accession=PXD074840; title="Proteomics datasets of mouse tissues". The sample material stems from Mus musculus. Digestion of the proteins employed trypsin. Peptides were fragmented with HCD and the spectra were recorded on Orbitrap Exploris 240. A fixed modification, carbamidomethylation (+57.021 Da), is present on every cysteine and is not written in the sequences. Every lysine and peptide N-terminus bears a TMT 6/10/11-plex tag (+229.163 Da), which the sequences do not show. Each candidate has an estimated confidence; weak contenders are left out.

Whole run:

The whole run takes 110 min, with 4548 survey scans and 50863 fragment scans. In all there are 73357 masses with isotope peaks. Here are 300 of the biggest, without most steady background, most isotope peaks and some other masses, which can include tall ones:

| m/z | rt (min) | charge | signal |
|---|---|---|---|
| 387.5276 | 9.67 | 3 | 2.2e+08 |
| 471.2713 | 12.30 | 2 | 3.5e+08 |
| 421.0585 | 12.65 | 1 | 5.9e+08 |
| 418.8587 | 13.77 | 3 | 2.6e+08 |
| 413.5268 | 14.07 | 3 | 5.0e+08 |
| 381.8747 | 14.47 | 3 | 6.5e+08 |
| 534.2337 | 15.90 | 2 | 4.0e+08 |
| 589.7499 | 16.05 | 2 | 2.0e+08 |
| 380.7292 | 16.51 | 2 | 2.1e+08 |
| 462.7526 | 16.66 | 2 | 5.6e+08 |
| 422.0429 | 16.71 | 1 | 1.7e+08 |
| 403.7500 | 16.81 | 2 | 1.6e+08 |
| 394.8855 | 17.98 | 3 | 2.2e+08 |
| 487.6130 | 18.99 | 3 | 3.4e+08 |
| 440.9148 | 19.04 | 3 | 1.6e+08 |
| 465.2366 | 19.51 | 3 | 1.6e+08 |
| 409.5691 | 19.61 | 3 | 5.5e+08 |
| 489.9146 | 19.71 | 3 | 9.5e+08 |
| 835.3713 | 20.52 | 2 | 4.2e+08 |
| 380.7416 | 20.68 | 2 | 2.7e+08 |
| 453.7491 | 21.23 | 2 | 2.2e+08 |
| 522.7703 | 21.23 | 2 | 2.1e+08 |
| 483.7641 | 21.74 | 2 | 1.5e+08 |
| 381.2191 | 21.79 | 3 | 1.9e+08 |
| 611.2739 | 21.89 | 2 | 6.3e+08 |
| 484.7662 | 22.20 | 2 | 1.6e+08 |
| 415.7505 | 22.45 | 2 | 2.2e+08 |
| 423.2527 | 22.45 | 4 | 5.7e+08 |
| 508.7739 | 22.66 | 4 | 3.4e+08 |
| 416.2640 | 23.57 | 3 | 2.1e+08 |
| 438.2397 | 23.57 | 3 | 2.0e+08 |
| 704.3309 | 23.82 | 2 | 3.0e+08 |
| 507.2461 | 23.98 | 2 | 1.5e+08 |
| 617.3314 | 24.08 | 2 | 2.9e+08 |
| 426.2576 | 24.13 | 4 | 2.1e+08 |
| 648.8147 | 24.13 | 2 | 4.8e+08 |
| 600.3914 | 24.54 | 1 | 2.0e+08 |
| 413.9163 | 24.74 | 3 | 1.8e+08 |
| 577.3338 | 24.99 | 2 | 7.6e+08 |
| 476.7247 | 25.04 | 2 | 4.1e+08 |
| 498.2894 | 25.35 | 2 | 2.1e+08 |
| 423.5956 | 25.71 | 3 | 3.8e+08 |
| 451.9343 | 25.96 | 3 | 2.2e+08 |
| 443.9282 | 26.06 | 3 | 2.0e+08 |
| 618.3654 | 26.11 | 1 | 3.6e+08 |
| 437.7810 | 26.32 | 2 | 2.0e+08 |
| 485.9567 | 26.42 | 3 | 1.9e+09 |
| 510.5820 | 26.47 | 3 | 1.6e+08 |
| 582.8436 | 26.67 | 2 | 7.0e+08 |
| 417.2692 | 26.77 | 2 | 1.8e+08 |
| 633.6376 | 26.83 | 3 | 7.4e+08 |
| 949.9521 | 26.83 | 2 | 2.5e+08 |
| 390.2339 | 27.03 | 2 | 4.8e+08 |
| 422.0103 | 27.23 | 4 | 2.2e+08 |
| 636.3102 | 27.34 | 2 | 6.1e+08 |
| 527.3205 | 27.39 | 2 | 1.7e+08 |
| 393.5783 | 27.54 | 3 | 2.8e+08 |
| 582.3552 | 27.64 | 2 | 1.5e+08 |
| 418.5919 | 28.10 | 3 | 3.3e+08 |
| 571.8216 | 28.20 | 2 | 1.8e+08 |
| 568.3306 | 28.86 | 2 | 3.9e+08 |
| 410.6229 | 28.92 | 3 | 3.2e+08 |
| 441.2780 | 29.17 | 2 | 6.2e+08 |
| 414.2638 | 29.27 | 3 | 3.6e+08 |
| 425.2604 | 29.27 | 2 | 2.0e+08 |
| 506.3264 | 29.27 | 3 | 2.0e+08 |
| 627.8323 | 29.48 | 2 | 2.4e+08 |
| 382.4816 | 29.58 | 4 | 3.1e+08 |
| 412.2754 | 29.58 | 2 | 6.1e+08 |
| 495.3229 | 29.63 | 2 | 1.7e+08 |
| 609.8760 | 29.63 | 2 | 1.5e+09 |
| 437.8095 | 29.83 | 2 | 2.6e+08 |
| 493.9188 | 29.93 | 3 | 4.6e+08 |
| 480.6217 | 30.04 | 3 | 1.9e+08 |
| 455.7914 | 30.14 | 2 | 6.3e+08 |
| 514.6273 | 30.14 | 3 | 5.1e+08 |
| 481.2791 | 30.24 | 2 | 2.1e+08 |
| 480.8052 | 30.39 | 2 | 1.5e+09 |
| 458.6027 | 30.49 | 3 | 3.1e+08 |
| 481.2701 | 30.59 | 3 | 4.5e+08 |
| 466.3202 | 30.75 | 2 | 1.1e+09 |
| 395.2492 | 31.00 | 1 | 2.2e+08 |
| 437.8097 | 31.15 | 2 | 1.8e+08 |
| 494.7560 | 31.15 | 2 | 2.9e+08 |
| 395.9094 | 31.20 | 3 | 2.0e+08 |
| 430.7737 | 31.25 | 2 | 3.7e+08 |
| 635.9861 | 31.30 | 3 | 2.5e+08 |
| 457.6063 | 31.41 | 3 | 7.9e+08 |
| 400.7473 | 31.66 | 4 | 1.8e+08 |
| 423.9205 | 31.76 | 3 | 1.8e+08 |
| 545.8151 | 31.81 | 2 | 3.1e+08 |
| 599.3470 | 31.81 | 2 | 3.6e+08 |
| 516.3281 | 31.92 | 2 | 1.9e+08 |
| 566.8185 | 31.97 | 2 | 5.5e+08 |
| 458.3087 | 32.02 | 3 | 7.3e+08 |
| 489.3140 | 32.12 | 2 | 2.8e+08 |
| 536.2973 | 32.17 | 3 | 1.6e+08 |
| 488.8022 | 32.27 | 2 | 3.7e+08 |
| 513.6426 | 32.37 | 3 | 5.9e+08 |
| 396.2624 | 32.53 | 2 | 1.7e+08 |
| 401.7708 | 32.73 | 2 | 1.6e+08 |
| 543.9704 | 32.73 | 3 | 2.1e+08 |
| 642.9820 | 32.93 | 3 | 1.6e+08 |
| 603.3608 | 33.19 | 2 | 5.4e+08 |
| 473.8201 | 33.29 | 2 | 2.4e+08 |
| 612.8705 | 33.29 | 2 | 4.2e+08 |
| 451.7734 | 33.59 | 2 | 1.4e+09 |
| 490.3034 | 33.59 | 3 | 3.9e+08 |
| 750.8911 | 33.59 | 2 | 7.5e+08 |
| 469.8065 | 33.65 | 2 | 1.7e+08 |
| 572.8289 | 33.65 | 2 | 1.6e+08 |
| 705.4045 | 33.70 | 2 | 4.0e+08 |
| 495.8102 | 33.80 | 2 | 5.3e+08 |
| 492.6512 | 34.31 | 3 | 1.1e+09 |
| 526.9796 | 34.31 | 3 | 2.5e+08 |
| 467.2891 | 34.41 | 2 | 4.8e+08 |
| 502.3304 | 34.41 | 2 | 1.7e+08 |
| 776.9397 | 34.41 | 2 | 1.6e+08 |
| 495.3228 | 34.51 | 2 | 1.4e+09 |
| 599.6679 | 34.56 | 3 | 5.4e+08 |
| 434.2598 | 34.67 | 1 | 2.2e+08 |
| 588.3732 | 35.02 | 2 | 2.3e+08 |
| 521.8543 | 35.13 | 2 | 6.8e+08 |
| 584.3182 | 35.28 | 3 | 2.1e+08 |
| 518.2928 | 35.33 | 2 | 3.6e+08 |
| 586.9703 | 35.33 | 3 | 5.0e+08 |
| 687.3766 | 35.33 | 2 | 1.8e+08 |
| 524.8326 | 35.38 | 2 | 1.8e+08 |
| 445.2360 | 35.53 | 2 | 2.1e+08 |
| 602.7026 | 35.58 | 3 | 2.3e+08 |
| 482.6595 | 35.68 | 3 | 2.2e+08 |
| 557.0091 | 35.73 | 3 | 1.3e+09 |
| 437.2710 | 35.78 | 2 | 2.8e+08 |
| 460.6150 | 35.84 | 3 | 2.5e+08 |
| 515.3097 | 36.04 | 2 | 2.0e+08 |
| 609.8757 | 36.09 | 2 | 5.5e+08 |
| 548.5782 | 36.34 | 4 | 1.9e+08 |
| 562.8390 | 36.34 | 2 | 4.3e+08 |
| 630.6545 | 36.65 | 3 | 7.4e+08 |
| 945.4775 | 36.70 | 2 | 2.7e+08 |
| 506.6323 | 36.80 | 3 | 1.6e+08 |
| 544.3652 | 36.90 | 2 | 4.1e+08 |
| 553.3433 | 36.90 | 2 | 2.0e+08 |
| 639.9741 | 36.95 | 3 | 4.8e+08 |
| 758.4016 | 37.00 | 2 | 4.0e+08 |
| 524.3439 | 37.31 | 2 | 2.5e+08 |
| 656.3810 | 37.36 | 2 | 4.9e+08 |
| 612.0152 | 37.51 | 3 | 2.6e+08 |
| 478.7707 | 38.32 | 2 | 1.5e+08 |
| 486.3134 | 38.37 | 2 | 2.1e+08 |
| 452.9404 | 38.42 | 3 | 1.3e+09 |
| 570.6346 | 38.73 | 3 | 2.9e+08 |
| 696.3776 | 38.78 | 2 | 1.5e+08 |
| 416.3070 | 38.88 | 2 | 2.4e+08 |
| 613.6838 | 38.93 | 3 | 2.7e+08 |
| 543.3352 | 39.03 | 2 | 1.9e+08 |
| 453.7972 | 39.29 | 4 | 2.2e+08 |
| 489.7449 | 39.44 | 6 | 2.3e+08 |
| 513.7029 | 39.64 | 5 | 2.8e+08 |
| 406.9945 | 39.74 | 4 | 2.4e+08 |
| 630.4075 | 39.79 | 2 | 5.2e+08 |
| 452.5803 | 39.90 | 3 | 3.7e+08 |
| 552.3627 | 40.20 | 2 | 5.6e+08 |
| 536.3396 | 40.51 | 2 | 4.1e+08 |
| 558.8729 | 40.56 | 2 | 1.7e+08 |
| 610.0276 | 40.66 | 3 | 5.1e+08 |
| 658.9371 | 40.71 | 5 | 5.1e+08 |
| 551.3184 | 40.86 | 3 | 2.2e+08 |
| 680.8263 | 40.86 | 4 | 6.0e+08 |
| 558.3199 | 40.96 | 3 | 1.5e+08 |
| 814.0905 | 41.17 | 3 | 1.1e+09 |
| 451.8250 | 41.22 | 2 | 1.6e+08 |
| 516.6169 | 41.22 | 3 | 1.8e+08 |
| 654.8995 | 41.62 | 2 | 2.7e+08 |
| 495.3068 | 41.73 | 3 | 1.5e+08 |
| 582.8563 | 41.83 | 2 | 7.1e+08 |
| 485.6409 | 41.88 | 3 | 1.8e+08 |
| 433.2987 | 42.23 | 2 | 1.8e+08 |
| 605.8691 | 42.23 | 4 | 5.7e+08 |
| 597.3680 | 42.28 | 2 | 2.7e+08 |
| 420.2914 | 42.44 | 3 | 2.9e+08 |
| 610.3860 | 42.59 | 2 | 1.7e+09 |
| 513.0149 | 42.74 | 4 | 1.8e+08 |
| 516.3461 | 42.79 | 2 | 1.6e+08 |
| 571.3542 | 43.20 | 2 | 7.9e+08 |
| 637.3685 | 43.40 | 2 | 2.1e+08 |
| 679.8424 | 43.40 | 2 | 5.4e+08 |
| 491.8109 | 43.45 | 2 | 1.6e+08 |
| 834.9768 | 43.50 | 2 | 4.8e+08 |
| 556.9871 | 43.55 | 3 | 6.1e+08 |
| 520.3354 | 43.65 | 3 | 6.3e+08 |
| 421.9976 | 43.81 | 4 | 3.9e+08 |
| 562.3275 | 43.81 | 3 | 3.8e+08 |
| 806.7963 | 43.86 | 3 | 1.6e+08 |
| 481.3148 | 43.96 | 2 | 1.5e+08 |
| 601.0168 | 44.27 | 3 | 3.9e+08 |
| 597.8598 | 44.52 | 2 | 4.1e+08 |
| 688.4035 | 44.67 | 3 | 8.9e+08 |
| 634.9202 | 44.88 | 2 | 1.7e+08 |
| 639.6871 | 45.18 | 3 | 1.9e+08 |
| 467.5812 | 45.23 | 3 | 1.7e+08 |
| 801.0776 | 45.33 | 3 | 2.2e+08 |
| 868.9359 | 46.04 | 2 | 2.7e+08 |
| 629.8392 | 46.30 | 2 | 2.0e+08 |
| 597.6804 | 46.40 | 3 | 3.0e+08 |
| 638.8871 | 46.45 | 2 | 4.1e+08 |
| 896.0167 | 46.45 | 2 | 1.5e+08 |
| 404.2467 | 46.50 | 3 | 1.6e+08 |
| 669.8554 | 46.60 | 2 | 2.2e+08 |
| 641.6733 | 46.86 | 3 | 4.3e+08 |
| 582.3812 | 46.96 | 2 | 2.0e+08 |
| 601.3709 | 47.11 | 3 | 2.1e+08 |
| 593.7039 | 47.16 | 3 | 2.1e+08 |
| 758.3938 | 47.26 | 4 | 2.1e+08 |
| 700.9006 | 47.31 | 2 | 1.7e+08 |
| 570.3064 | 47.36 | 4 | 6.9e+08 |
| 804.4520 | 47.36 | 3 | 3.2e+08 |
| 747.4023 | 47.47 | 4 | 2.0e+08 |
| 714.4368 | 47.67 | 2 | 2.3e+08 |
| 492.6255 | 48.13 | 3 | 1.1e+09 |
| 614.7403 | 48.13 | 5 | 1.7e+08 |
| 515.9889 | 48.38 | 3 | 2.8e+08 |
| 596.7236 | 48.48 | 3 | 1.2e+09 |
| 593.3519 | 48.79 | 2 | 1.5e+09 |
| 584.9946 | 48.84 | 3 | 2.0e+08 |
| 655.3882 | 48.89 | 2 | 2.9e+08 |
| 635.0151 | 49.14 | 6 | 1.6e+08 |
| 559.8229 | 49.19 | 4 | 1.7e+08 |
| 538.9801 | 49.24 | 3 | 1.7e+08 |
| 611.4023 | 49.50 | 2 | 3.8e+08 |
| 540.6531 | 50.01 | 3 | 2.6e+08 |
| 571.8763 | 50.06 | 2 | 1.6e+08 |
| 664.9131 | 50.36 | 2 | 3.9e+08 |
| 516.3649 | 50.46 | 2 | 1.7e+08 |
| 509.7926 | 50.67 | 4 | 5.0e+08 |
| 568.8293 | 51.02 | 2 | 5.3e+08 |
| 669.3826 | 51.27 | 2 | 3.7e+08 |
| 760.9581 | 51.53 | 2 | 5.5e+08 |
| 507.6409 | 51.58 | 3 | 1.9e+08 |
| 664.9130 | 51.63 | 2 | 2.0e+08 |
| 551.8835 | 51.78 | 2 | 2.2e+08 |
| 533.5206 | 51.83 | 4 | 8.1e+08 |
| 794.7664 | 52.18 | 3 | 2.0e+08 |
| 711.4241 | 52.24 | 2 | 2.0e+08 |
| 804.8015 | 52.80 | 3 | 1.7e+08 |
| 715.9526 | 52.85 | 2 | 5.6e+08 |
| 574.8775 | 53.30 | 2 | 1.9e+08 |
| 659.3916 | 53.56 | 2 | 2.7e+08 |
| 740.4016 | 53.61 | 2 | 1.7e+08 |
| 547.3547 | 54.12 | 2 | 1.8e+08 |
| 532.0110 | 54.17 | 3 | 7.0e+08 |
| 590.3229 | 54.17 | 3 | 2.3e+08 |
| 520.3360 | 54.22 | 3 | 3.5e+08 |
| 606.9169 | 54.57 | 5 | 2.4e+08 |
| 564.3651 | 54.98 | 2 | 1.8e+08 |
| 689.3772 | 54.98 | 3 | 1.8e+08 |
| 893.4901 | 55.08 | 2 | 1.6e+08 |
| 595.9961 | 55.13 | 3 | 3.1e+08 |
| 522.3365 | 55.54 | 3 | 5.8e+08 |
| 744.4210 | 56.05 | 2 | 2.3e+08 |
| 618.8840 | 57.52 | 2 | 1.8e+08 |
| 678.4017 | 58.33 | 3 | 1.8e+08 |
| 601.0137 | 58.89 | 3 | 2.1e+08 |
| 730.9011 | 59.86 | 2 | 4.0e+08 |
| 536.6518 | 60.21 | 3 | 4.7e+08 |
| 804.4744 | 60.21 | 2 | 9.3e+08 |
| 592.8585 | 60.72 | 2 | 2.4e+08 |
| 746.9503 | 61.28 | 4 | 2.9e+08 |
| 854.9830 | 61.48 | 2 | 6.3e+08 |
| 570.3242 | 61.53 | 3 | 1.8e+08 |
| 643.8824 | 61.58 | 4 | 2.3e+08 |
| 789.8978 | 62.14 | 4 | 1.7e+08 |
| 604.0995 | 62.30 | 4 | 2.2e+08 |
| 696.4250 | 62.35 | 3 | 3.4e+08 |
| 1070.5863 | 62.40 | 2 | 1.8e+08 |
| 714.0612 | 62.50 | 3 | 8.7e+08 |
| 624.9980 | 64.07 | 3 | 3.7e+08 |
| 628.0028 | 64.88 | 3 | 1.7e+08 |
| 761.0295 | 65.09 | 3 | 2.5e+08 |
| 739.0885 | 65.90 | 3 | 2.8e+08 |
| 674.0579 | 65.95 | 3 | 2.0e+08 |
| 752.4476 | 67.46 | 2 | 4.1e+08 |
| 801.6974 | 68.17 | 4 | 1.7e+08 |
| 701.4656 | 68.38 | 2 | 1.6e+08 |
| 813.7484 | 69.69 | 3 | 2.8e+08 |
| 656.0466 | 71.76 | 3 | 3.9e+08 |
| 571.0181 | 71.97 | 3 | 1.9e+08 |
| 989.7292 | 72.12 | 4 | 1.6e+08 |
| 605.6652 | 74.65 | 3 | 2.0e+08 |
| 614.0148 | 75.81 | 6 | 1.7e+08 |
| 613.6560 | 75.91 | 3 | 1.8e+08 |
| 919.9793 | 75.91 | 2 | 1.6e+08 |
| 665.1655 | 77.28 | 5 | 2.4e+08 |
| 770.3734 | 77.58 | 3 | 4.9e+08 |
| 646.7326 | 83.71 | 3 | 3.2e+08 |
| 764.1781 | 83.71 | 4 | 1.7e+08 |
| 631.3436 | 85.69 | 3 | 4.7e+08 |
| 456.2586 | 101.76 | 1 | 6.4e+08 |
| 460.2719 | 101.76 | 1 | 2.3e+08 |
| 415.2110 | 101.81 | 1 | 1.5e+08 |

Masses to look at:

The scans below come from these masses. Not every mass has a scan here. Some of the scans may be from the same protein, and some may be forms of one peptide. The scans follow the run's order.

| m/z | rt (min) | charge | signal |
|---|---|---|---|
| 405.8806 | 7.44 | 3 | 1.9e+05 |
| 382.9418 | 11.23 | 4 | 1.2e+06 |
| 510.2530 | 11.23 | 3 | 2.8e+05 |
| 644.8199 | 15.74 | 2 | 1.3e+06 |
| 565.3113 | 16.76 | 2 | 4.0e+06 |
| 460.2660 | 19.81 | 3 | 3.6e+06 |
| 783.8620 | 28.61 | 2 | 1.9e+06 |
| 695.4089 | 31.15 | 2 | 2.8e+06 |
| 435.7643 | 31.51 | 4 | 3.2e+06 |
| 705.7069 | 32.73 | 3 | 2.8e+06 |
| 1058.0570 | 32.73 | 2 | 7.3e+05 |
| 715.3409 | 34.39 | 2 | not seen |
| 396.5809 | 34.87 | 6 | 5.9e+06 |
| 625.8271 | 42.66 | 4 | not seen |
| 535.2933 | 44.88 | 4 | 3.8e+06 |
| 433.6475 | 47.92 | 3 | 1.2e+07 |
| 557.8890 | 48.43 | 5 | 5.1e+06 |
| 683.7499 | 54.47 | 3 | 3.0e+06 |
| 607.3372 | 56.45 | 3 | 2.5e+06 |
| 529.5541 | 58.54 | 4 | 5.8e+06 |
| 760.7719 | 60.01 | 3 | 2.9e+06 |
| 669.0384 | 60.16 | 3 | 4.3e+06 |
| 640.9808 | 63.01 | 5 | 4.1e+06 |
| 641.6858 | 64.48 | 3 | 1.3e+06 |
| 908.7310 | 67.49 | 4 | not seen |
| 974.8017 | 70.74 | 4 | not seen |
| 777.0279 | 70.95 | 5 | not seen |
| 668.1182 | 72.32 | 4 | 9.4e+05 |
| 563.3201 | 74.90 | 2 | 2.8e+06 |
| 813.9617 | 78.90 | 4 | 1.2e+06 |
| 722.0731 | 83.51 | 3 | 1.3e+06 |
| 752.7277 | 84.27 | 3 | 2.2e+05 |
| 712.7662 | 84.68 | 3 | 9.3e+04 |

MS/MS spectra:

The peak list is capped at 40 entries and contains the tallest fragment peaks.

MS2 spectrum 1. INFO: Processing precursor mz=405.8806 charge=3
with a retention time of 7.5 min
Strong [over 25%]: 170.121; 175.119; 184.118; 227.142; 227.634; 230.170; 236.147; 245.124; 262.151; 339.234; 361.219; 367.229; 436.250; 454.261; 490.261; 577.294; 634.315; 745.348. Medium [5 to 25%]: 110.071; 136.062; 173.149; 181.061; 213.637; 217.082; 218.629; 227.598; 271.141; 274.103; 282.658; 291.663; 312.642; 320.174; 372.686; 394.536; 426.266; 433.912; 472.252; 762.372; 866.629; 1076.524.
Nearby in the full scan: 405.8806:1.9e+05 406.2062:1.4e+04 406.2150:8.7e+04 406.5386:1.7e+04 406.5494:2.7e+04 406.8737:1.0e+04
Assignment: HSQGSEVSR
Certainty: near certain, 99%
Source protein: Myomesin-1 (Myom1, Q62234)
Fragment annotation:
y1 175.119
y2 262.151
y3 361.219
y4 490.261
y5 577.294
y6 634.315
y7 762.372
b1 367.229
b1²⁺ 184.118
b2 454.261
b2²⁺ 227.634
b3²⁺ 291.663
b4²⁺ 320.174
y2-NH3 245.124
y4-H2O 472.252
y7-NH3 745.348
y7-H2O²⁺ 372.686
b2-H2O 436.250
b2-H2O²⁺ 218.629
b3-H2O²⁺ 282.658
a1 339.234
a2 426.266
SE internal 217.082
GSE internal 274.103
Imm-H 110.071
whole tag 230.170

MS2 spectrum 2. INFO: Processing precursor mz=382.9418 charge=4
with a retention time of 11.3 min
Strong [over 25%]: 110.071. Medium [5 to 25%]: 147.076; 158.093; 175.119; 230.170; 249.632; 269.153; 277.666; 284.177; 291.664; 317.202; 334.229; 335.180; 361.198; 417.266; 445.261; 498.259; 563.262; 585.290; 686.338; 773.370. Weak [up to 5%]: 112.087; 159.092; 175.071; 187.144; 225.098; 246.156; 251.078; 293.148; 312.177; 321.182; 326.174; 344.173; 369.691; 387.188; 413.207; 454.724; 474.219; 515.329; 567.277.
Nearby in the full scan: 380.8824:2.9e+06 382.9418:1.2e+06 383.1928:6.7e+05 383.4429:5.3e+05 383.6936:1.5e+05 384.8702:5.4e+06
Assignment: SQHSSSTSHWR
Certainty: near certain, 99%
Source protein: Endoplasmic reticulum aminopeptidase 1 (Erap1, Q9EQH2)
Fragment annotation:
y1 175.119
y2 361.198
y3 498.259
y3²⁺ 249.632
y4 585.290
y4²⁺ 293.148
y5 686.338
y6 773.370
y6²⁺ 387.188
y8²⁺ 474.219
b1 317.202
b2 445.261
b3²⁺ 291.664
b4²⁺ 335.180
y1-NH3 158.093
y2-NH3 344.173
y4-H2O 567.277
b4-H2O²⁺ 326.174
b5-H2O²⁺ 369.691
b6-H2O²⁺ 413.207
a2 417.266
SS-CO internal 147.076
SS internal 175.071
HS internal 225.098
Imm-H 110.071
Imm-R-NH3 112.087
Imm-W 159.092
whole tag 230.170

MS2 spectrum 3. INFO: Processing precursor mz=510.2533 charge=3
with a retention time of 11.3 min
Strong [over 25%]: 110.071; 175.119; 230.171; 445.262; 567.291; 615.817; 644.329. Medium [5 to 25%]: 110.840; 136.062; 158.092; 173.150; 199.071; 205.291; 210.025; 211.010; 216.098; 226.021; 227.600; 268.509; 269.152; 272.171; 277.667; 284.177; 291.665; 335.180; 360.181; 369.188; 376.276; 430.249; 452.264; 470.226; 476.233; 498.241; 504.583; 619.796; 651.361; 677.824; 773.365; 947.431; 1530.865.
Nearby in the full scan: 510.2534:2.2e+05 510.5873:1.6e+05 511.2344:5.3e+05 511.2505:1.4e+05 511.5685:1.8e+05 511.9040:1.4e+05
The same neutral mass as scan 2, at another charge and at about the same time. Recurring here: scan 2's b2, b3²⁺, b4²⁺, y1 and y6.
Assignment: SQHSSSTSHWR
Certainty: near certain, 98%
Source protein: Endoplasmic reticulum aminopeptidase 1 (Erap1, Q9EQH2)
Fragment annotation:
y1 175.119
y6 773.365
y8 947.431
b2 445.262
b3²⁺ 291.665
b4²⁺ 335.180
b10²⁺ 677.824
y1-NH3 158.092
parent-NH3³⁺ 504.583
Imm-H 110.071
whole tag 230.171

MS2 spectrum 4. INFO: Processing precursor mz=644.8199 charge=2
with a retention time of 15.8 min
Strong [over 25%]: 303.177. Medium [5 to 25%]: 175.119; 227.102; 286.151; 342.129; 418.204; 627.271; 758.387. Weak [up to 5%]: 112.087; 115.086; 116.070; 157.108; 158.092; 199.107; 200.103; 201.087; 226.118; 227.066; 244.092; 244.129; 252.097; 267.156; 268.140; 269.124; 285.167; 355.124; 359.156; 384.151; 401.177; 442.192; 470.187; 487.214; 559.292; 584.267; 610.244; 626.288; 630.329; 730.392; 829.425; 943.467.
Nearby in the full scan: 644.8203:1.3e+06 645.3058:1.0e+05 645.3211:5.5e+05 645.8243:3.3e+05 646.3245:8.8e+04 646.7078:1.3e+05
Assignment: EAEAQANQQA
Certainty: very likely, 90%
Source protein: Adapter Sh3bgrl (Sh3bgrl, Q9JJU8)
Fragment annotation:
b3 559.292
b4 630.329
b5 758.387
b6 829.425
b7 943.467
y2-H2O 200.103
y2-NH3 201.087
a5 730.392

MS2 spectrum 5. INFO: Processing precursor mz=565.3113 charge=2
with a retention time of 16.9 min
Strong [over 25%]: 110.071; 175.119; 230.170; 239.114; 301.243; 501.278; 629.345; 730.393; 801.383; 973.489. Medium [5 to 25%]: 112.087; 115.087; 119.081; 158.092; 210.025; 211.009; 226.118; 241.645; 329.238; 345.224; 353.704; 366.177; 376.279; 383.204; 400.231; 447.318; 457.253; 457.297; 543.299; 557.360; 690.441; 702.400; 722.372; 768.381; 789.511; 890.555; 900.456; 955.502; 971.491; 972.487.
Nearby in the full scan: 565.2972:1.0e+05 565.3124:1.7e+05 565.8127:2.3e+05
Assignment: VQGDTPQR
Certainty: near certain, 99%
Source protein: Myosin light chain kinase 2, skeletal/cardiac muscle (Mylk2, Q8VCR8)
Fragment annotation:
y1 175.119
y3 400.231
y4 501.278
y7 801.383
b1 329.238
b2 457.297
b4 629.345
b5 730.393
b7 955.502
y1-NH3 158.092
y3-NH3 383.204
a1 301.243
a5 702.400
PQ internal 226.118
Imm-R-NH3 112.087
whole tag 230.170

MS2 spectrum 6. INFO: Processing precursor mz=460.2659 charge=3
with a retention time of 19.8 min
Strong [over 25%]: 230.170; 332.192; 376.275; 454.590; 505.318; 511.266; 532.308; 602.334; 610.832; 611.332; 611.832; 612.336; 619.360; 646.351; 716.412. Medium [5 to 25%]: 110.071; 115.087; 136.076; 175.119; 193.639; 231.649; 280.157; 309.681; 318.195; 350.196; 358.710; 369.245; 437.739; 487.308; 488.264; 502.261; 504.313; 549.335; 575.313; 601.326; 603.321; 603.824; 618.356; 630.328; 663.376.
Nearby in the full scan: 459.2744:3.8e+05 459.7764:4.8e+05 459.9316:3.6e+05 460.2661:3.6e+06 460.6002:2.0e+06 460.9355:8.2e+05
Assignment: RYNPNEK
Certainty: near certain, 99%
Source protein: Myosin light chain kinase 2, skeletal/cardiac muscle (Mylk2, Q8VCR8)
Fragment annotation:
y1 376.275
y2 505.318
y3 619.360
y4 716.412
y4²⁺ 358.710
b1²⁺ 193.639
b2 549.335
b3 663.376
b3²⁺ 332.192
b5²⁺ 437.739
b6²⁺ 502.261
y2-H2O 487.308
y3-NH3 602.334
y4-NH3²⁺ 350.196
b2-NH3 532.308
b3-NH3 646.351
parent-NH3³⁺ 454.590
Imm-Y 136.076
whole tag 230.170

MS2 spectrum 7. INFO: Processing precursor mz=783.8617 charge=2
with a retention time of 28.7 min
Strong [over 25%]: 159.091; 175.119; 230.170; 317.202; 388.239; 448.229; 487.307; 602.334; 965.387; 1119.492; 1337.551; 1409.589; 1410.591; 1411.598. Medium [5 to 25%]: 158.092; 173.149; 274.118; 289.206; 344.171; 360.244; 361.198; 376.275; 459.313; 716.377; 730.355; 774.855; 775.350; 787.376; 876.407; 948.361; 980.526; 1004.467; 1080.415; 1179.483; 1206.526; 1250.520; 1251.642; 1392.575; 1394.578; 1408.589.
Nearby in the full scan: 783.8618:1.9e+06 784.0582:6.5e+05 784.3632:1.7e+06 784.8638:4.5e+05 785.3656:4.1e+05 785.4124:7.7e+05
Assignment: SAVDNCQDSWR
Certainty: near certain, 99%
Source protein: 6-phosphogluconate dehydrogenase, decarboxylating (Pgd, Q9DCD0)
Fragment annotation:
y1 175.119
y2 361.198
y3 448.229
y7 965.387
y8 1080.415
y9 1179.483
y10 1250.520
b1 317.202
b2 388.239
b3 487.307
b4 602.334
b5 716.377
b6 876.407
b7 1004.467
b8 1119.492
b9 1206.526
y1-NH3 158.092
y2-NH3 344.171
y7-NH3 948.361
a1 289.206
a2 360.244
a3 459.313
parent-H2O²⁺ 774.855
parent-NH3²⁺ 775.350
SW internal 274.118
Imm-W 159.091
whole tag 230.170

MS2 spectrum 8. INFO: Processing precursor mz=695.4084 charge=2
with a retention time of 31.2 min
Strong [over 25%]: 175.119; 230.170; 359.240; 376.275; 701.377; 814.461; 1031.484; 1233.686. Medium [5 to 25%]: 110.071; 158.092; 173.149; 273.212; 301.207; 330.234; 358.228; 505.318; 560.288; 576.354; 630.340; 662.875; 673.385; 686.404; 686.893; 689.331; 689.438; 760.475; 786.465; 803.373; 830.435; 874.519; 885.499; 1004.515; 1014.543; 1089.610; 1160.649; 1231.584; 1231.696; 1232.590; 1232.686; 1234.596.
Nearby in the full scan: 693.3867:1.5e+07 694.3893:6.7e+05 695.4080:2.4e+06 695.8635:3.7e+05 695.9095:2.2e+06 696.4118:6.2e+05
Assignment: AGGTNALAEK
Certainty: near certain, 99%
Source protein: Myosin light chain kinase 2, skeletal/cardiac muscle (Mylk2, Q8VCR8)
Fragment annotation:
y1 376.275
y2 505.318
y3 576.354
y4 689.438
y5 760.475
y6 874.519
y9 1089.610
b1 301.207
b2 358.228
b5 630.340
b6 701.377
b7 814.461
b8 885.499
b9 1014.543
a1 273.212
a2 330.234
a6 673.385
a7 786.465
parent-H2O²⁺ 686.404
parent-NH3²⁺ 686.893
whole tag 230.170

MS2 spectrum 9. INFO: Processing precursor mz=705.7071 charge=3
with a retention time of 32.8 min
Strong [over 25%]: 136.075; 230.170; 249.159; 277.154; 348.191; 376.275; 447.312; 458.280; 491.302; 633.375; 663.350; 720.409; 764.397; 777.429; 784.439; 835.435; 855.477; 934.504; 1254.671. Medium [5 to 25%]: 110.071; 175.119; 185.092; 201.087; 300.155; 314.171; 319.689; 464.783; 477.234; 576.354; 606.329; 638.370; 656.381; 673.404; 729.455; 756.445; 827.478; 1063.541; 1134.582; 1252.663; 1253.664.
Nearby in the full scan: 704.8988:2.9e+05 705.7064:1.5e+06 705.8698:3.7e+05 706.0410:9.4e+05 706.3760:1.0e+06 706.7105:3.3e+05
Assignment: LDPTQAPSGNQGSGEAK
Certainty: near certain, 99%
Source protein: Myosin light chain kinase 2, skeletal/cardiac muscle (Mylk2, Q8VCR8)
Fragment annotation:
y1 376.275
y2 447.312
y3 576.354
y4 633.375
y5 720.409
y6 777.429
b2 458.280
b4 656.381
b5 784.439
b6 855.477
b4-H2O 638.370
a5 756.445
a6 827.478
whole tag 230.170

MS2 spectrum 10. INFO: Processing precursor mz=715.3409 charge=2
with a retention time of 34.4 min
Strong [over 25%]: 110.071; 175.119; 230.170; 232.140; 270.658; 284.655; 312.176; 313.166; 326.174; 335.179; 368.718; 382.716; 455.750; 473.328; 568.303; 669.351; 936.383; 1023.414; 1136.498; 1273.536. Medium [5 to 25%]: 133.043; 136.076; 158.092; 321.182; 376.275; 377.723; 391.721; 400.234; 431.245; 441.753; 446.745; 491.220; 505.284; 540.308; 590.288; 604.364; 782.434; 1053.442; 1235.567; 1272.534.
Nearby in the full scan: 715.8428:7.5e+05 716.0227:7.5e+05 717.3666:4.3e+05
Assignment: FGAVCTCTER
Certainty: very likely, 90%
Source protein: Myosin light chain kinase 2, skeletal/cardiac muscle (Mylk2, Q8VCR8)
Fragment annotation:
y1 175.119
y9 1053.442
b4 604.364
y1-NH3 158.092
Imm-C(cam) 133.043
whole tag 230.170

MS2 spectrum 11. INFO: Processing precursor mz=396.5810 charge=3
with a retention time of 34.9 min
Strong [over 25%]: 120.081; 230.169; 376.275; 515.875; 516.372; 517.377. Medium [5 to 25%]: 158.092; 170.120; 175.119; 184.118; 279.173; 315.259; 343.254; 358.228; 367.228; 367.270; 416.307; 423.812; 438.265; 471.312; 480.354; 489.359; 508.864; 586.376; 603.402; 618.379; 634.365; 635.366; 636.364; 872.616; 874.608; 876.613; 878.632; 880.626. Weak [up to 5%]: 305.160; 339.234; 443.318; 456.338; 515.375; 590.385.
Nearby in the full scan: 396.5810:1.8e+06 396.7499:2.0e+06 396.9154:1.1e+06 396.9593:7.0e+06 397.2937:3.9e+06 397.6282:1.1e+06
Assignment: not identified

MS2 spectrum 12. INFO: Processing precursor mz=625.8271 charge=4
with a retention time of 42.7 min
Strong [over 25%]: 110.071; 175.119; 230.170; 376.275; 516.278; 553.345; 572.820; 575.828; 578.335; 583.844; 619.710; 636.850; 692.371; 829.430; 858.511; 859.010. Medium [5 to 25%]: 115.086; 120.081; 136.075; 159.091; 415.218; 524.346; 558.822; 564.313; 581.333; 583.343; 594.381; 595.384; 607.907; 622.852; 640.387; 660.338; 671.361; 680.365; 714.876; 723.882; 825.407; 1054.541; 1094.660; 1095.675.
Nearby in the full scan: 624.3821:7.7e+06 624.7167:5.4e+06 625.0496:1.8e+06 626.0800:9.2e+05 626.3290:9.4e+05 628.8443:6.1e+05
Assignment: IRENMASLQSSPQHQELFR
Certainty: near certain, 99%
Source protein: Very long-chain specific acyl-CoA dehydrogenase, mitochondrial (Acadvl, P50544)
Fragment annotation:
y1 175.119
y4 564.313
y5 692.371
y6 829.430
y6²⁺ 415.218
y8 1054.541
b7²⁺ 516.278
b8²⁺ 572.820
b9²⁺ 636.850
b10²⁺ 680.365
b11²⁺ 723.882
b10-H2O²⁺ 671.361
b11-H2O²⁺ 714.876
Imm-H 110.071
Imm-F 120.081
whole tag 230.170

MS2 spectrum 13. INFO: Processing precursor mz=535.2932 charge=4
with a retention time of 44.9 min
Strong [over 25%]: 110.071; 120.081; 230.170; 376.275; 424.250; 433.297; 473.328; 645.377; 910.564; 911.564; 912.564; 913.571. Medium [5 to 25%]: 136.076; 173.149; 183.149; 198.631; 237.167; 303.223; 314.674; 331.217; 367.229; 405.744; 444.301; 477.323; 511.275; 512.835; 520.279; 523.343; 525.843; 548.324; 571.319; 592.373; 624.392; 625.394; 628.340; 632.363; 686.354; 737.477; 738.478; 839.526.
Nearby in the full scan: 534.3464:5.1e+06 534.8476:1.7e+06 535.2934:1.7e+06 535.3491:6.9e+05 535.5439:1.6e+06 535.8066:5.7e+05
Assignment: GHFGPINSVAFHPDGK
Certainty: near certain, 99%
Source protein: Eukaryotic translation initiation factor 3 subunit I (Eif3i, Q9QZD9)
Fragment annotation:
y1 376.275
y2 433.297
y3 548.324
y4 645.377
b2 424.250
b3 571.319
b4 628.340
b4²⁺ 314.674
b8²⁺ 520.279
b8-H2O²⁺ 511.275
Imm-H 110.071
Imm-F 120.081
whole tag 230.170

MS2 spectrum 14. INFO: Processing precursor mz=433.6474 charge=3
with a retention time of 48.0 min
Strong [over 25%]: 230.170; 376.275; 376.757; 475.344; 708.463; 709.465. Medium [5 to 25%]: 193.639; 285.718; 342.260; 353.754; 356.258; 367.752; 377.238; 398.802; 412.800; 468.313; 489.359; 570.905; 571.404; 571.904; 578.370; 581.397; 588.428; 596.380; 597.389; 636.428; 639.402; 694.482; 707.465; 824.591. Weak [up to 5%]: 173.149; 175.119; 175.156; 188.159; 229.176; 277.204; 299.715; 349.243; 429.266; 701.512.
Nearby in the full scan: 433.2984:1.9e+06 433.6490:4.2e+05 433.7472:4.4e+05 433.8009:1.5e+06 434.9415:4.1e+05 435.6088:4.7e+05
Assignment: RVILLVK
Certainty: near certain, 99%
Source protein: 6-phosphogluconate dehydrogenase, decarboxylating (Pgd, Q9DCD0)
Fragment annotation:
y1 376.275
y2 475.344
y3 588.428
y4 701.512
b1²⁺ 193.639
b3²⁺ 299.715
b4²⁺ 356.258
b5 824.591
b5²⁺ 412.800
y3-NH3 571.404
b2-NH3 468.313
b3-NH3 581.397
b4-NH3 694.482
whole tag 230.170

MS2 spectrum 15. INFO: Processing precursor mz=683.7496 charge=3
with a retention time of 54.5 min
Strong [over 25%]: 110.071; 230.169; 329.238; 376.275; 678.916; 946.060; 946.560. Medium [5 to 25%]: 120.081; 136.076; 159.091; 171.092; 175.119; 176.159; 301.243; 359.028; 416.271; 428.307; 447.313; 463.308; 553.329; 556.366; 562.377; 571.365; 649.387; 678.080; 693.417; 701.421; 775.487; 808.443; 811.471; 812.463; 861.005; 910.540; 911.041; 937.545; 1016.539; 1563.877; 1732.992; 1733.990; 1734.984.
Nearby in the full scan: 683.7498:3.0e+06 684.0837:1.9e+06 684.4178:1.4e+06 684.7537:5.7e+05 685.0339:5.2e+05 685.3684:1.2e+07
Assignment: VVGAQSLKDMVSK
Certainty: near certain, 99%
Source protein: 6-phosphogluconate dehydrogenase, decarboxylating (Pgd, Q9DCD0)
Fragment annotation:
y1 376.275
y2 463.308
y3 562.377
y4 693.417
y5 808.443
y11²⁺ 811.471
y12²⁺ 861.005
b1 329.238
b2 428.307
b4 556.366
b9²⁺ 678.916
a1 301.243
parent-NH3³⁺ 678.080
whole tag 230.169

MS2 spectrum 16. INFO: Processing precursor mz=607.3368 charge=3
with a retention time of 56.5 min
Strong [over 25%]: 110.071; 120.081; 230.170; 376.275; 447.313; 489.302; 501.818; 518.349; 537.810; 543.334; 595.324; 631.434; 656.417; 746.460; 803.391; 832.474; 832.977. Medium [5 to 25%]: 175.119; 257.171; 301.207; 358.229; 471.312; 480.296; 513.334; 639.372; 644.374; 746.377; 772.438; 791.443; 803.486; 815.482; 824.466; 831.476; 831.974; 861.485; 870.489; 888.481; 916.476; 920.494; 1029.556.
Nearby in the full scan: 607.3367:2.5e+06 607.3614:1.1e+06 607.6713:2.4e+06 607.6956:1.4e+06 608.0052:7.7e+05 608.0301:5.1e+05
Assignment: QICDGILFMHK
Certainty: near certain, 99%
Source protein: Myosin light chain kinase 2, skeletal/cardiac muscle (Mylk2, Q8VCR8)
Fragment annotation:
y1 376.275
y2 513.334
y2²⁺ 257.171
y3 644.374
y4 791.443
b1 358.229
b2 471.312
b4 746.377
b5 803.391
b6 916.476
b7 1029.556
a6 888.481
Imm-H 110.071
Imm-F 120.081
whole tag 230.170

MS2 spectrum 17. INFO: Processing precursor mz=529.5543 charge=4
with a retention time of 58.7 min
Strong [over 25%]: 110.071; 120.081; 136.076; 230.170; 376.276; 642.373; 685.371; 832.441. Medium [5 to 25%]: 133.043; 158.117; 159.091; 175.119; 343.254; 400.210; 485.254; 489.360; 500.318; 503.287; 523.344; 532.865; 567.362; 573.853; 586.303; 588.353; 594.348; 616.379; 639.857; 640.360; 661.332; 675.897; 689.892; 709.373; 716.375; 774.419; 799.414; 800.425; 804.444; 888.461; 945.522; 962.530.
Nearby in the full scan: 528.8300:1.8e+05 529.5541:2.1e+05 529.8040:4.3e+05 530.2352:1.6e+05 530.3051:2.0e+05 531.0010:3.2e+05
Assignment: ICLTDHFKPLWAR
Certainty: near certain, 99%
Source protein: Ubiquitin-fold modifier-conjugating enzyme 1 (Ufc1, Q9CR09)
Fragment annotation:
y1 175.119
y5 642.373
y6²⁺ 500.318
y7²⁺ 573.853
b1 343.254
b2 503.287
b5 832.441
b6²⁺ 485.254
b12-NH3²⁺ 962.530
a5 804.444
Imm-H 110.071
Imm-F 120.081
Imm-C(cam) 133.043
Imm-W 159.091
whole tag 230.170

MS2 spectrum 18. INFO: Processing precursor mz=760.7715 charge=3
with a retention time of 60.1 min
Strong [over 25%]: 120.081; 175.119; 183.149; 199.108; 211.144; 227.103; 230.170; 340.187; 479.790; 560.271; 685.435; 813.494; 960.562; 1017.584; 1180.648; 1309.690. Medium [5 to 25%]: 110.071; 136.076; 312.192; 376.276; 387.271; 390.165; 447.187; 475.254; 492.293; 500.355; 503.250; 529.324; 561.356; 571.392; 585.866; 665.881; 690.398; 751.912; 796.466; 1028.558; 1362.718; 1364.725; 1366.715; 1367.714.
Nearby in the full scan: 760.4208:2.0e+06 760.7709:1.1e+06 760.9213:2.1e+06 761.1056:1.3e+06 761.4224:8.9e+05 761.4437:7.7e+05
Assignment: KQQDVLCFLEANK
Certainty: very likely, 90%
Source protein: Adapter Sh3bgrl (Sh3bgrl, Q9JJU8)
Fragment annotation:
y1 376.276
y3 561.356
y4 690.398
b4²⁺ 479.790
b5²⁺ 529.324
b6²⁺ 585.866
b7²⁺ 665.881
Imm-F 120.081
whole tag 230.170

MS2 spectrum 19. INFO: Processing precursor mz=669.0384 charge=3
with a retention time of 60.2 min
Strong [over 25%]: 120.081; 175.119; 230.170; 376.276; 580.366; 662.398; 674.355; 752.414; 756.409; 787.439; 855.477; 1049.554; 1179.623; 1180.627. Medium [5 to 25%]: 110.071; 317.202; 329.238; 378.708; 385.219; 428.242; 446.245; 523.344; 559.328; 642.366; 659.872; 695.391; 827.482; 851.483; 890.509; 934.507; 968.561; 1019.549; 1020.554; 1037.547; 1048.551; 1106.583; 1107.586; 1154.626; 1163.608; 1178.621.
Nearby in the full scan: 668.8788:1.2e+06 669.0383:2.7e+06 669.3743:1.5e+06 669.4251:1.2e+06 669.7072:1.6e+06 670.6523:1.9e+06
Assignment: VPSENVLGEVGDGFK
Certainty: near certain, 99%
Source protein: Very long-chain specific acyl-CoA dehydrogenase, mitochondrial (Acadvl, P50544)
Fragment annotation:
y1 376.276
y2 523.344
y3 580.366
y4 695.391
y5 752.414
y6 851.483
y8 1037.547
b1 329.238
b4 642.366
b5 756.409
b6 855.477
b7 968.561
b9 1154.626
a6 827.482
Imm-F 120.081
whole tag 230.170

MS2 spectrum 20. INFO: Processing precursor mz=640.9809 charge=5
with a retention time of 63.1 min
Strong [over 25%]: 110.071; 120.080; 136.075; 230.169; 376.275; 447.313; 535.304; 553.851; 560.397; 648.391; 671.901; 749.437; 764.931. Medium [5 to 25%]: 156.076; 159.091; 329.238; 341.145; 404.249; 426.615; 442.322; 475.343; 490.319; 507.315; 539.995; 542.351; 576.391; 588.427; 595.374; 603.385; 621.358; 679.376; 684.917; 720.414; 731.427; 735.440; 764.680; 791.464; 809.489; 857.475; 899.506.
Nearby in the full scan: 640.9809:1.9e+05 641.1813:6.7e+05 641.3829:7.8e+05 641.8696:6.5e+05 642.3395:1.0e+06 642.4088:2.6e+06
Assignment: VLHLDLKPENILCVNTTGHLVK
Certainty: very likely, 90%
Source protein: Myosin light chain kinase 2, skeletal/cardiac muscle (Mylk2, Q8VCR8)
Fragment annotation:
y1 376.275
y2 475.343
y3 588.427
y10²⁺ 679.376
b1 329.238
b2 442.322
b5²⁺ 404.249
b7³⁺ 426.615
b10²⁺ 809.489
b10³⁺ 539.995
PEN internal 341.145
Imm-H 110.071
whole tag 230.169

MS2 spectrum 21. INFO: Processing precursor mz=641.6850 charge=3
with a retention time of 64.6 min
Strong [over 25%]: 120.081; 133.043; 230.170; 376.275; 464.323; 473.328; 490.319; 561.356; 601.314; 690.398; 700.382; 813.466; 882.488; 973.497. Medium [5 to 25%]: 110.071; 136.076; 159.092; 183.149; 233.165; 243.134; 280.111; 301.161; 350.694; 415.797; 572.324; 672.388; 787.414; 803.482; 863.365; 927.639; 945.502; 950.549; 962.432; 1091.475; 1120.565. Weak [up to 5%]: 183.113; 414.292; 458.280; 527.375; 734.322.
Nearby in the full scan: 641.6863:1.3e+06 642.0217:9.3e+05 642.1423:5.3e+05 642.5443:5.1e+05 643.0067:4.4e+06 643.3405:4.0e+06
Relative to scan 18, the neutral mass is about 357.26 Da lighter. Recurring here: that scan's y1, y3 and y4.
Assignment: QQDVLCFLEANK
Certainty: near certain, 99%
Source protein: Adapter Sh3bgrl (Sh3bgrl, Q9JJU8)
Fragment annotation:
y1 376.275
y2 490.319
y3 561.356
y4 690.398
y5 803.482
y6 950.549
b3 601.314
b4 700.382
b5 813.466
b6 973.497
b7 1120.565
y4-H2O 672.388
a6 945.502
LE internal 243.134
Imm-F 120.081
Imm-C(cam) 133.043
whole tag 230.170

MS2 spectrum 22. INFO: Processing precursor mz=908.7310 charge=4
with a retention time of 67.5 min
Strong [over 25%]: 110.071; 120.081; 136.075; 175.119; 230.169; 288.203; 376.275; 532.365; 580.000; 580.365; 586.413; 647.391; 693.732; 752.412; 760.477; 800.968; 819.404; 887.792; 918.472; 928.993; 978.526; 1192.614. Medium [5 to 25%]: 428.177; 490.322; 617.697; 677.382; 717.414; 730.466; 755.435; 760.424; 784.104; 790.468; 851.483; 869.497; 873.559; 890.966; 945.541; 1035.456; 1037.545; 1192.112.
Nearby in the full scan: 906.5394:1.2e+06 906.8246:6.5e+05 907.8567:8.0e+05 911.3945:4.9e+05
Against scan 19, this peptide measures about 1626.80 Da heavier. The peaks in common include scan 19's y1, y3, y5, y6 and y8.
Assignment: ASNTSEVYFDGVKVPSENVLGEVGDGFK
Certainty: very likely, 90%
Source protein: Very long-chain specific acyl-CoA dehydrogenase, mitochondrial (Acadvl, P50544)
Fragment annotation:
y1 376.275
y3 580.365
y5 752.412
y6 851.483
y8 1037.545
b6 819.404
b7 918.472
b13²⁺ 928.993
b14²⁺ 978.526
b18²⁺ 1192.112
y4-H2O 677.382
PSEN internal 428.177
Imm-F 120.081
Imm-Y 136.075
whole tag 230.169
b18²⁺+i 1192.614

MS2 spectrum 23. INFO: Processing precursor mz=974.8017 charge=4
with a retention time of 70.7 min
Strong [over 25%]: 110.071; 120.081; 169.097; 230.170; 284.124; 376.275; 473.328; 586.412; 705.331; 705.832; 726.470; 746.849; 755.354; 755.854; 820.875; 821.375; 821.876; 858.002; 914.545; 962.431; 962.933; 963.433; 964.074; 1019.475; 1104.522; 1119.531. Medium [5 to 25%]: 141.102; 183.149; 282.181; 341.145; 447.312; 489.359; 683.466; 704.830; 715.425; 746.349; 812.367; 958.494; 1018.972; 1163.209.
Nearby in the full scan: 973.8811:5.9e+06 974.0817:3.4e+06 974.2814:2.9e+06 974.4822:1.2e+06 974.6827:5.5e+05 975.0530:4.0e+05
Assignment: TLAVKPLSETTDLVFTGVSVTPDPQDPGPVK
Certainty: toss-up, 60%
Source protein: Myosin light chain kinase 2, skeletal/cardiac muscle (Mylk2, Q8VCR8), if the peptide is right
Fragment annotation:
y1 376.275
y5 726.470
b12²⁺ 858.002
b13²⁺ 914.545
b14²⁺ 964.074
DPQ internal 341.145
Imm-F 120.081
whole tag 230.170

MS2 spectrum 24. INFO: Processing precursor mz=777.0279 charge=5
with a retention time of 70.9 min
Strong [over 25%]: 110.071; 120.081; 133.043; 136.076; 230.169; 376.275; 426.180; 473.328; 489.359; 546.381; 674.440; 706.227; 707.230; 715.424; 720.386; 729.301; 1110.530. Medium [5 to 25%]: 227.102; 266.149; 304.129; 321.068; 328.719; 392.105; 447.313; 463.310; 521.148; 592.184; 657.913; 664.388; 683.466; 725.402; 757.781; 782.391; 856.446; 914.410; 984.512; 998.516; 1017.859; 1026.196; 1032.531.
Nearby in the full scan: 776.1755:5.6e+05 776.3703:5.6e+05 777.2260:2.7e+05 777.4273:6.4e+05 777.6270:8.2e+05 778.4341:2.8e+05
Assignment: FFEEVNDPAKNDALEKVEDDTLQGLK
Certainty: very likely, 90%
Source protein: Very long-chain specific acyl-CoA dehydrogenase, mitochondrial (Acadvl, P50544)
Fragment annotation:
y1 376.275
y2 489.359
y3 546.381
y4 674.440
b4 782.391
b7 1110.530
b20³⁺ 998.516
Imm-F 120.081
whole tag 230.169

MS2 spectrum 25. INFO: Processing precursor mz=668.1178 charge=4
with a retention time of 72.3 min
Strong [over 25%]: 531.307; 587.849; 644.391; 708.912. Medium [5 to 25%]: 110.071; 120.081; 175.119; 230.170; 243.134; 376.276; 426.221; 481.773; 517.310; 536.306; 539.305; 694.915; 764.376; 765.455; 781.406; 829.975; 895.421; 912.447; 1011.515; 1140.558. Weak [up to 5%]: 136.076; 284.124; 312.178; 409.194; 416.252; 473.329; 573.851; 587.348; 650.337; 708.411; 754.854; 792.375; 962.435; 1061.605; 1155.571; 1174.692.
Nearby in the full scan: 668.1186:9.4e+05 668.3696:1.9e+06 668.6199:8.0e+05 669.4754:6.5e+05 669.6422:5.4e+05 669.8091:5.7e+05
Assignment: DKEMVLLEIEVMNQLNHR
Certainty: near certain, 99%
Source protein: Myosin light chain kinase 2, skeletal/cardiac muscle (Mylk2, Q8VCR8)
Fragment annotation:
y1 175.119
y2 312.178
y3 426.221
y4 539.305
y6 781.406
y7 912.447
y8 1011.515
y9 1140.558
b3²⁺ 416.252
b4²⁺ 481.773
b5 1061.605
b5²⁺ 531.307
b6 1174.692
b6²⁺ 587.849
b7²⁺ 644.391
b8²⁺ 708.912
b9²⁺ 765.455
b10²⁺ 829.975
y3-NH3 409.194
y5-NH3 650.337
y6-NH3 764.376
y7-NH3 895.421
LE internal 243.134
Imm-H 110.071
whole tag 230.170

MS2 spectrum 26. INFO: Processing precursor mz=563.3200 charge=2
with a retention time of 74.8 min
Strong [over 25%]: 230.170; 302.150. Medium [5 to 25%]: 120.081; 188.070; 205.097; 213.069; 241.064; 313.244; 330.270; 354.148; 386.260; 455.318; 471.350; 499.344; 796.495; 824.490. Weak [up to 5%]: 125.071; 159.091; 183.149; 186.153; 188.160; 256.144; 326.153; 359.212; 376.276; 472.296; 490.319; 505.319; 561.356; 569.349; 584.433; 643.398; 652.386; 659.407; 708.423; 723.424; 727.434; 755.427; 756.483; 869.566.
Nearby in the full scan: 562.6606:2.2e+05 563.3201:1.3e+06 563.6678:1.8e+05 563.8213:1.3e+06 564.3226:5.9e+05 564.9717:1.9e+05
Assignment: unknown

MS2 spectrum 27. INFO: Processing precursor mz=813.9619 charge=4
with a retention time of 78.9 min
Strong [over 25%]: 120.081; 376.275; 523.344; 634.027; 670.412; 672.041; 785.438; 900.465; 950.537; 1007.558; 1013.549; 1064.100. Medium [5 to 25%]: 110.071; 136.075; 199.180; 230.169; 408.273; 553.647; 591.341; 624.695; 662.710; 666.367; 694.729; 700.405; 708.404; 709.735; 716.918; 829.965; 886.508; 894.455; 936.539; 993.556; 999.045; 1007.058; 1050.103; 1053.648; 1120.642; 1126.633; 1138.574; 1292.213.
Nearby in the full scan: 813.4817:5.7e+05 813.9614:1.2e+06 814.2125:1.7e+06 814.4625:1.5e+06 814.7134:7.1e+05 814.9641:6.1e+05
Assignment: IKDAFERNPELQNLLLDDFFK
Certainty: near certain, 99%
Source protein: 6-phosphogluconate dehydrogenase, decarboxylating (Pgd, Q9DCD0)
Fragment annotation:
y1 376.275
y2 523.344
y3 670.412
y4 785.438
y5 900.465
y6 1013.549
y7 1126.633
b3²⁺ 408.273
b8²⁺ 716.918
b10²⁺ 829.965
b10³⁺ 553.647
b11²⁺ 886.508
b11³⁺ 591.341
b12²⁺ 950.537
b12³⁺ 634.027
b13²⁺ 1007.558
b13³⁺ 672.041
b14²⁺ 1064.100
b14³⁺ 709.735
b15²⁺ 1120.642
b18²⁺ 1292.213
b8-NH3²⁺ 708.404
b13-NH3²⁺ 999.045
Imm-F 120.081
whole tag 230.169

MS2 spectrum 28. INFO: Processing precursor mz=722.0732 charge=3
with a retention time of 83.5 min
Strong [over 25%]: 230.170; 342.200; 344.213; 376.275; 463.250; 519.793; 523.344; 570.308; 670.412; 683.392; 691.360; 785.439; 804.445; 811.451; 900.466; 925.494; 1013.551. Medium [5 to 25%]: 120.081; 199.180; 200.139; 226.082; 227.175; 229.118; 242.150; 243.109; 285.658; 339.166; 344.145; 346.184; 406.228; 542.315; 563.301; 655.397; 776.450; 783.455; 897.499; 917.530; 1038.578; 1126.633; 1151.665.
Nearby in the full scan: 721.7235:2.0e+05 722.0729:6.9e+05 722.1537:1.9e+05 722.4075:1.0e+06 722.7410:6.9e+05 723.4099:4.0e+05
Compared with scan 27, the neutral mass is about 1088.62 Da lighter. Recurring here: scan 27's y1, y2, y3, y4, y5, y6 and y7.
Assignment: NPELQNLLLDDFFK
Certainty: near certain, 99%
Source protein: 6-phosphogluconate dehydrogenase, decarboxylating (Pgd, Q9DCD0)
Fragment annotation:
y1 376.275
y2 523.344
y3 670.412
y4 785.439
y5 900.466
y6 1013.551
y7 1126.633
b1 344.213
b3 570.308
b4 683.392
b5 811.451
b6 925.494
b7 1038.578
b8 1151.665
a3 542.315
a4 655.397
a5 783.455
a6 897.499
LL-CO internal 199.180
LL internal 227.175
LD internal 229.118
LQ internal 242.150
QN internal 243.109
LLD internal 342.200
LDD internal 344.145
Imm-F 120.081
whole tag 230.170

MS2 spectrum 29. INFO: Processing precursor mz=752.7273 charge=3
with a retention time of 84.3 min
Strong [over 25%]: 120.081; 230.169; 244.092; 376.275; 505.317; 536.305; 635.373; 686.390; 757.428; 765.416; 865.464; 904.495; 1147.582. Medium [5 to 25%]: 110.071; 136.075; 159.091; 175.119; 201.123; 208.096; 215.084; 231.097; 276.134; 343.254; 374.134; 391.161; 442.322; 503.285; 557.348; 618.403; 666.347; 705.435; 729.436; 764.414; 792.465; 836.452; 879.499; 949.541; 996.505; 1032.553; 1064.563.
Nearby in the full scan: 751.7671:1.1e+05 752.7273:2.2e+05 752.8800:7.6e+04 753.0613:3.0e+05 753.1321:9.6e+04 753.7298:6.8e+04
Assignment: LVDEAFQDLMTEVCK
Certainty: near certain, 99%
Source protein: Myomesin-1 (Myom1, Q62234)
Fragment annotation:
y1 376.275
y2 536.305
y3 635.373
y4 764.414
y5 865.464
y6 996.505
b1 343.254
b2 442.322
b3 557.348
b4 686.390
b5 757.428
b6 904.495
b7 1032.553
b8 1147.582
a5 729.436
TE internal 231.097
QD internal 244.092
FQ internal 276.134
FQD internal 391.161
Imm-F 120.081
whole tag 230.169

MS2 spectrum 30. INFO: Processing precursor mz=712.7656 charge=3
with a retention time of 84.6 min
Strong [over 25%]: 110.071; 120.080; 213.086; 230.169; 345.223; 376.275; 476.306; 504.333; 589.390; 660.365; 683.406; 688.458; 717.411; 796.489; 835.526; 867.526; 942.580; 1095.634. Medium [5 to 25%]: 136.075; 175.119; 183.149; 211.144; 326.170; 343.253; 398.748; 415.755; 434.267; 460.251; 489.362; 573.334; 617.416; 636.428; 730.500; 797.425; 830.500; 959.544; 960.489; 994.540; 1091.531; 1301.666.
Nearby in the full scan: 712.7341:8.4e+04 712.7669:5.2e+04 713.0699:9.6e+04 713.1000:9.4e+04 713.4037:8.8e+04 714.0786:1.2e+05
Assignment: LGPWLAVEVPDLIQK
Certainty: near certain, 99%
Source protein: Ubiquitin-fold modifier-conjugating enzyme 1 (Ufc1, Q9CR09)
Fragment annotation:
y1 376.275
y2 504.333
y3 617.416
y4 730.500
y6 942.580
b1 343.253
b4 683.406
b5 796.489
b6 867.526
b8 1095.634
EVP internal 326.170
whole tag 230.169

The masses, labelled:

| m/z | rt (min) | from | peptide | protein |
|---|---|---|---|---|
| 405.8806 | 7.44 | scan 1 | HSQGSEVSR | Myom1 |
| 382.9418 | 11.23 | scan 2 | SQHSSSTSHWR | Erap1 |
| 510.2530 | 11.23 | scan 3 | SQHSSSTSHWR | Erap1 |
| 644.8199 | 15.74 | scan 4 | EAEAQANQQA | Sh3bgrl |
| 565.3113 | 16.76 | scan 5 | VQGDTPQR | Mylk2 |
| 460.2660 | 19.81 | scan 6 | RYNPNEK | Mylk2 |
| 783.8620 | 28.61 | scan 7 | SAVDNCQDSWR | Pgd |
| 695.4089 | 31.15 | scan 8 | AGGTNALAEK | Mylk2 |
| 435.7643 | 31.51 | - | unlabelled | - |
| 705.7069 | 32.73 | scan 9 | LDPTQAPSGNQGSGEAK | Mylk2 |
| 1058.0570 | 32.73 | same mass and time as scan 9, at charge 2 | LDPTQAPSGNQGSGEAK | Mylk2 |
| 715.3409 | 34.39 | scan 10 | FGAVCTCTER | Mylk2 |
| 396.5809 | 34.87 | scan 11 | unlabelled | - |
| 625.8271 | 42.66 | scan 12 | IRENMASLQSSPQHQELFR | Acadvl |
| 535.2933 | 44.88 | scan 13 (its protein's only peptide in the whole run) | GHFGPINSVAFHPDGK | Eif3i (rests on one peptide) |
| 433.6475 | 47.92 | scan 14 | RVILLVK | Pgd |
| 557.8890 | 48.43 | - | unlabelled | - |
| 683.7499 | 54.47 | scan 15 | VVGAQSLKDMVSK | Pgd |
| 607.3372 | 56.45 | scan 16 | QICDGILFMHK | Mylk2 |
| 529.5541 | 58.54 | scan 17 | ICLTDHFKPLWAR | Ufc1 |
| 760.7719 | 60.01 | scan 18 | KQQDVLCFLEANK | Sh3bgrl |
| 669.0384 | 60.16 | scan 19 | VPSENVLGEVGDGFK | Acadvl |
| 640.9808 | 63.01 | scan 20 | VLHLDLKPENILCVNTTGHLVK | Mylk2 |
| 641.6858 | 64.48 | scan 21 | QQDVLCFLEANK | Sh3bgrl |
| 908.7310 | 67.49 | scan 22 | ASNTSEVYFDGVKVPSENVLGEVGDGFK | Acadvl |
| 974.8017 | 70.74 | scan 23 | TLAVKPLSETTDLVFTGVSVTPDPQDPGPVK (uncertain) | Mylk2, if the peptide is right |
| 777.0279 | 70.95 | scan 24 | FFEEVNDPAKNDALEKVEDDTLQGLK | Acadvl |
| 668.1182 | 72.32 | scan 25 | DKEMVLLEIEVMNQLNHR | Mylk2 |
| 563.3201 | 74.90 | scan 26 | unlabelled | - |
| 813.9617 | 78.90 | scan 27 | IKDAFERNPELQNLLLDDFFK | Pgd |
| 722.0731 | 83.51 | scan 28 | NPELQNLLLDDFFK | Pgd |
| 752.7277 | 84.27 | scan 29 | LVDEAFQDLMTEVCK | Myom1 |
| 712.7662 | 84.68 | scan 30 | LGPWLAVEVPDLIQK | Ufc1 |

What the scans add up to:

- Scans 1 and 29: 2 peptides of Myomesin-1 (Myom1, Q62234). These scans cover residues 87-95 and 1425-1439 of its 1667 residues.
- Scans 4, 18 and 21: 3 peptides of Adapter Sh3bgrl (Sh3bgrl, Q9JJU8). These scans cover residues 19-31 and 105-114 of its 114 residues.
- Scans 5, 6, 8, 9, 10, 16, 20 and 25: 8 peptides of Myosin light chain kinase 2, skeletal/cardiac muscle (Mylk2, Q8VCR8). These scans cover residues 129-145, 211-220, 237-244, 313-322, 340-357, 406-416, 419-440 and 449-455 of its 613 residues. Scan 23 may belong here too.
- Scans 7, 14, 15, 27 and 28: 5 peptides of 6-phosphogluconate dehydrogenase, decarboxylating (Pgd, Q9DCD0). These scans cover residues 52-64, 70-76 and 376-407 of its 483 residues.
- Scans 12, 19, 22 and 24: 4 peptides of Very long-chain specific acyl-CoA dehydrogenase, mitochondrial (Acadvl, P50544). These scans cover residues 113-138, 305-332 and 615-633 of its 656 residues.
- Scans 17 and 30: 2 peptides of Ubiquitin-fold modifier-conjugating enzyme 1 (Ufc1, Q9CR09). These scans cover residues 115-127 and 142-156 of its 167 residues.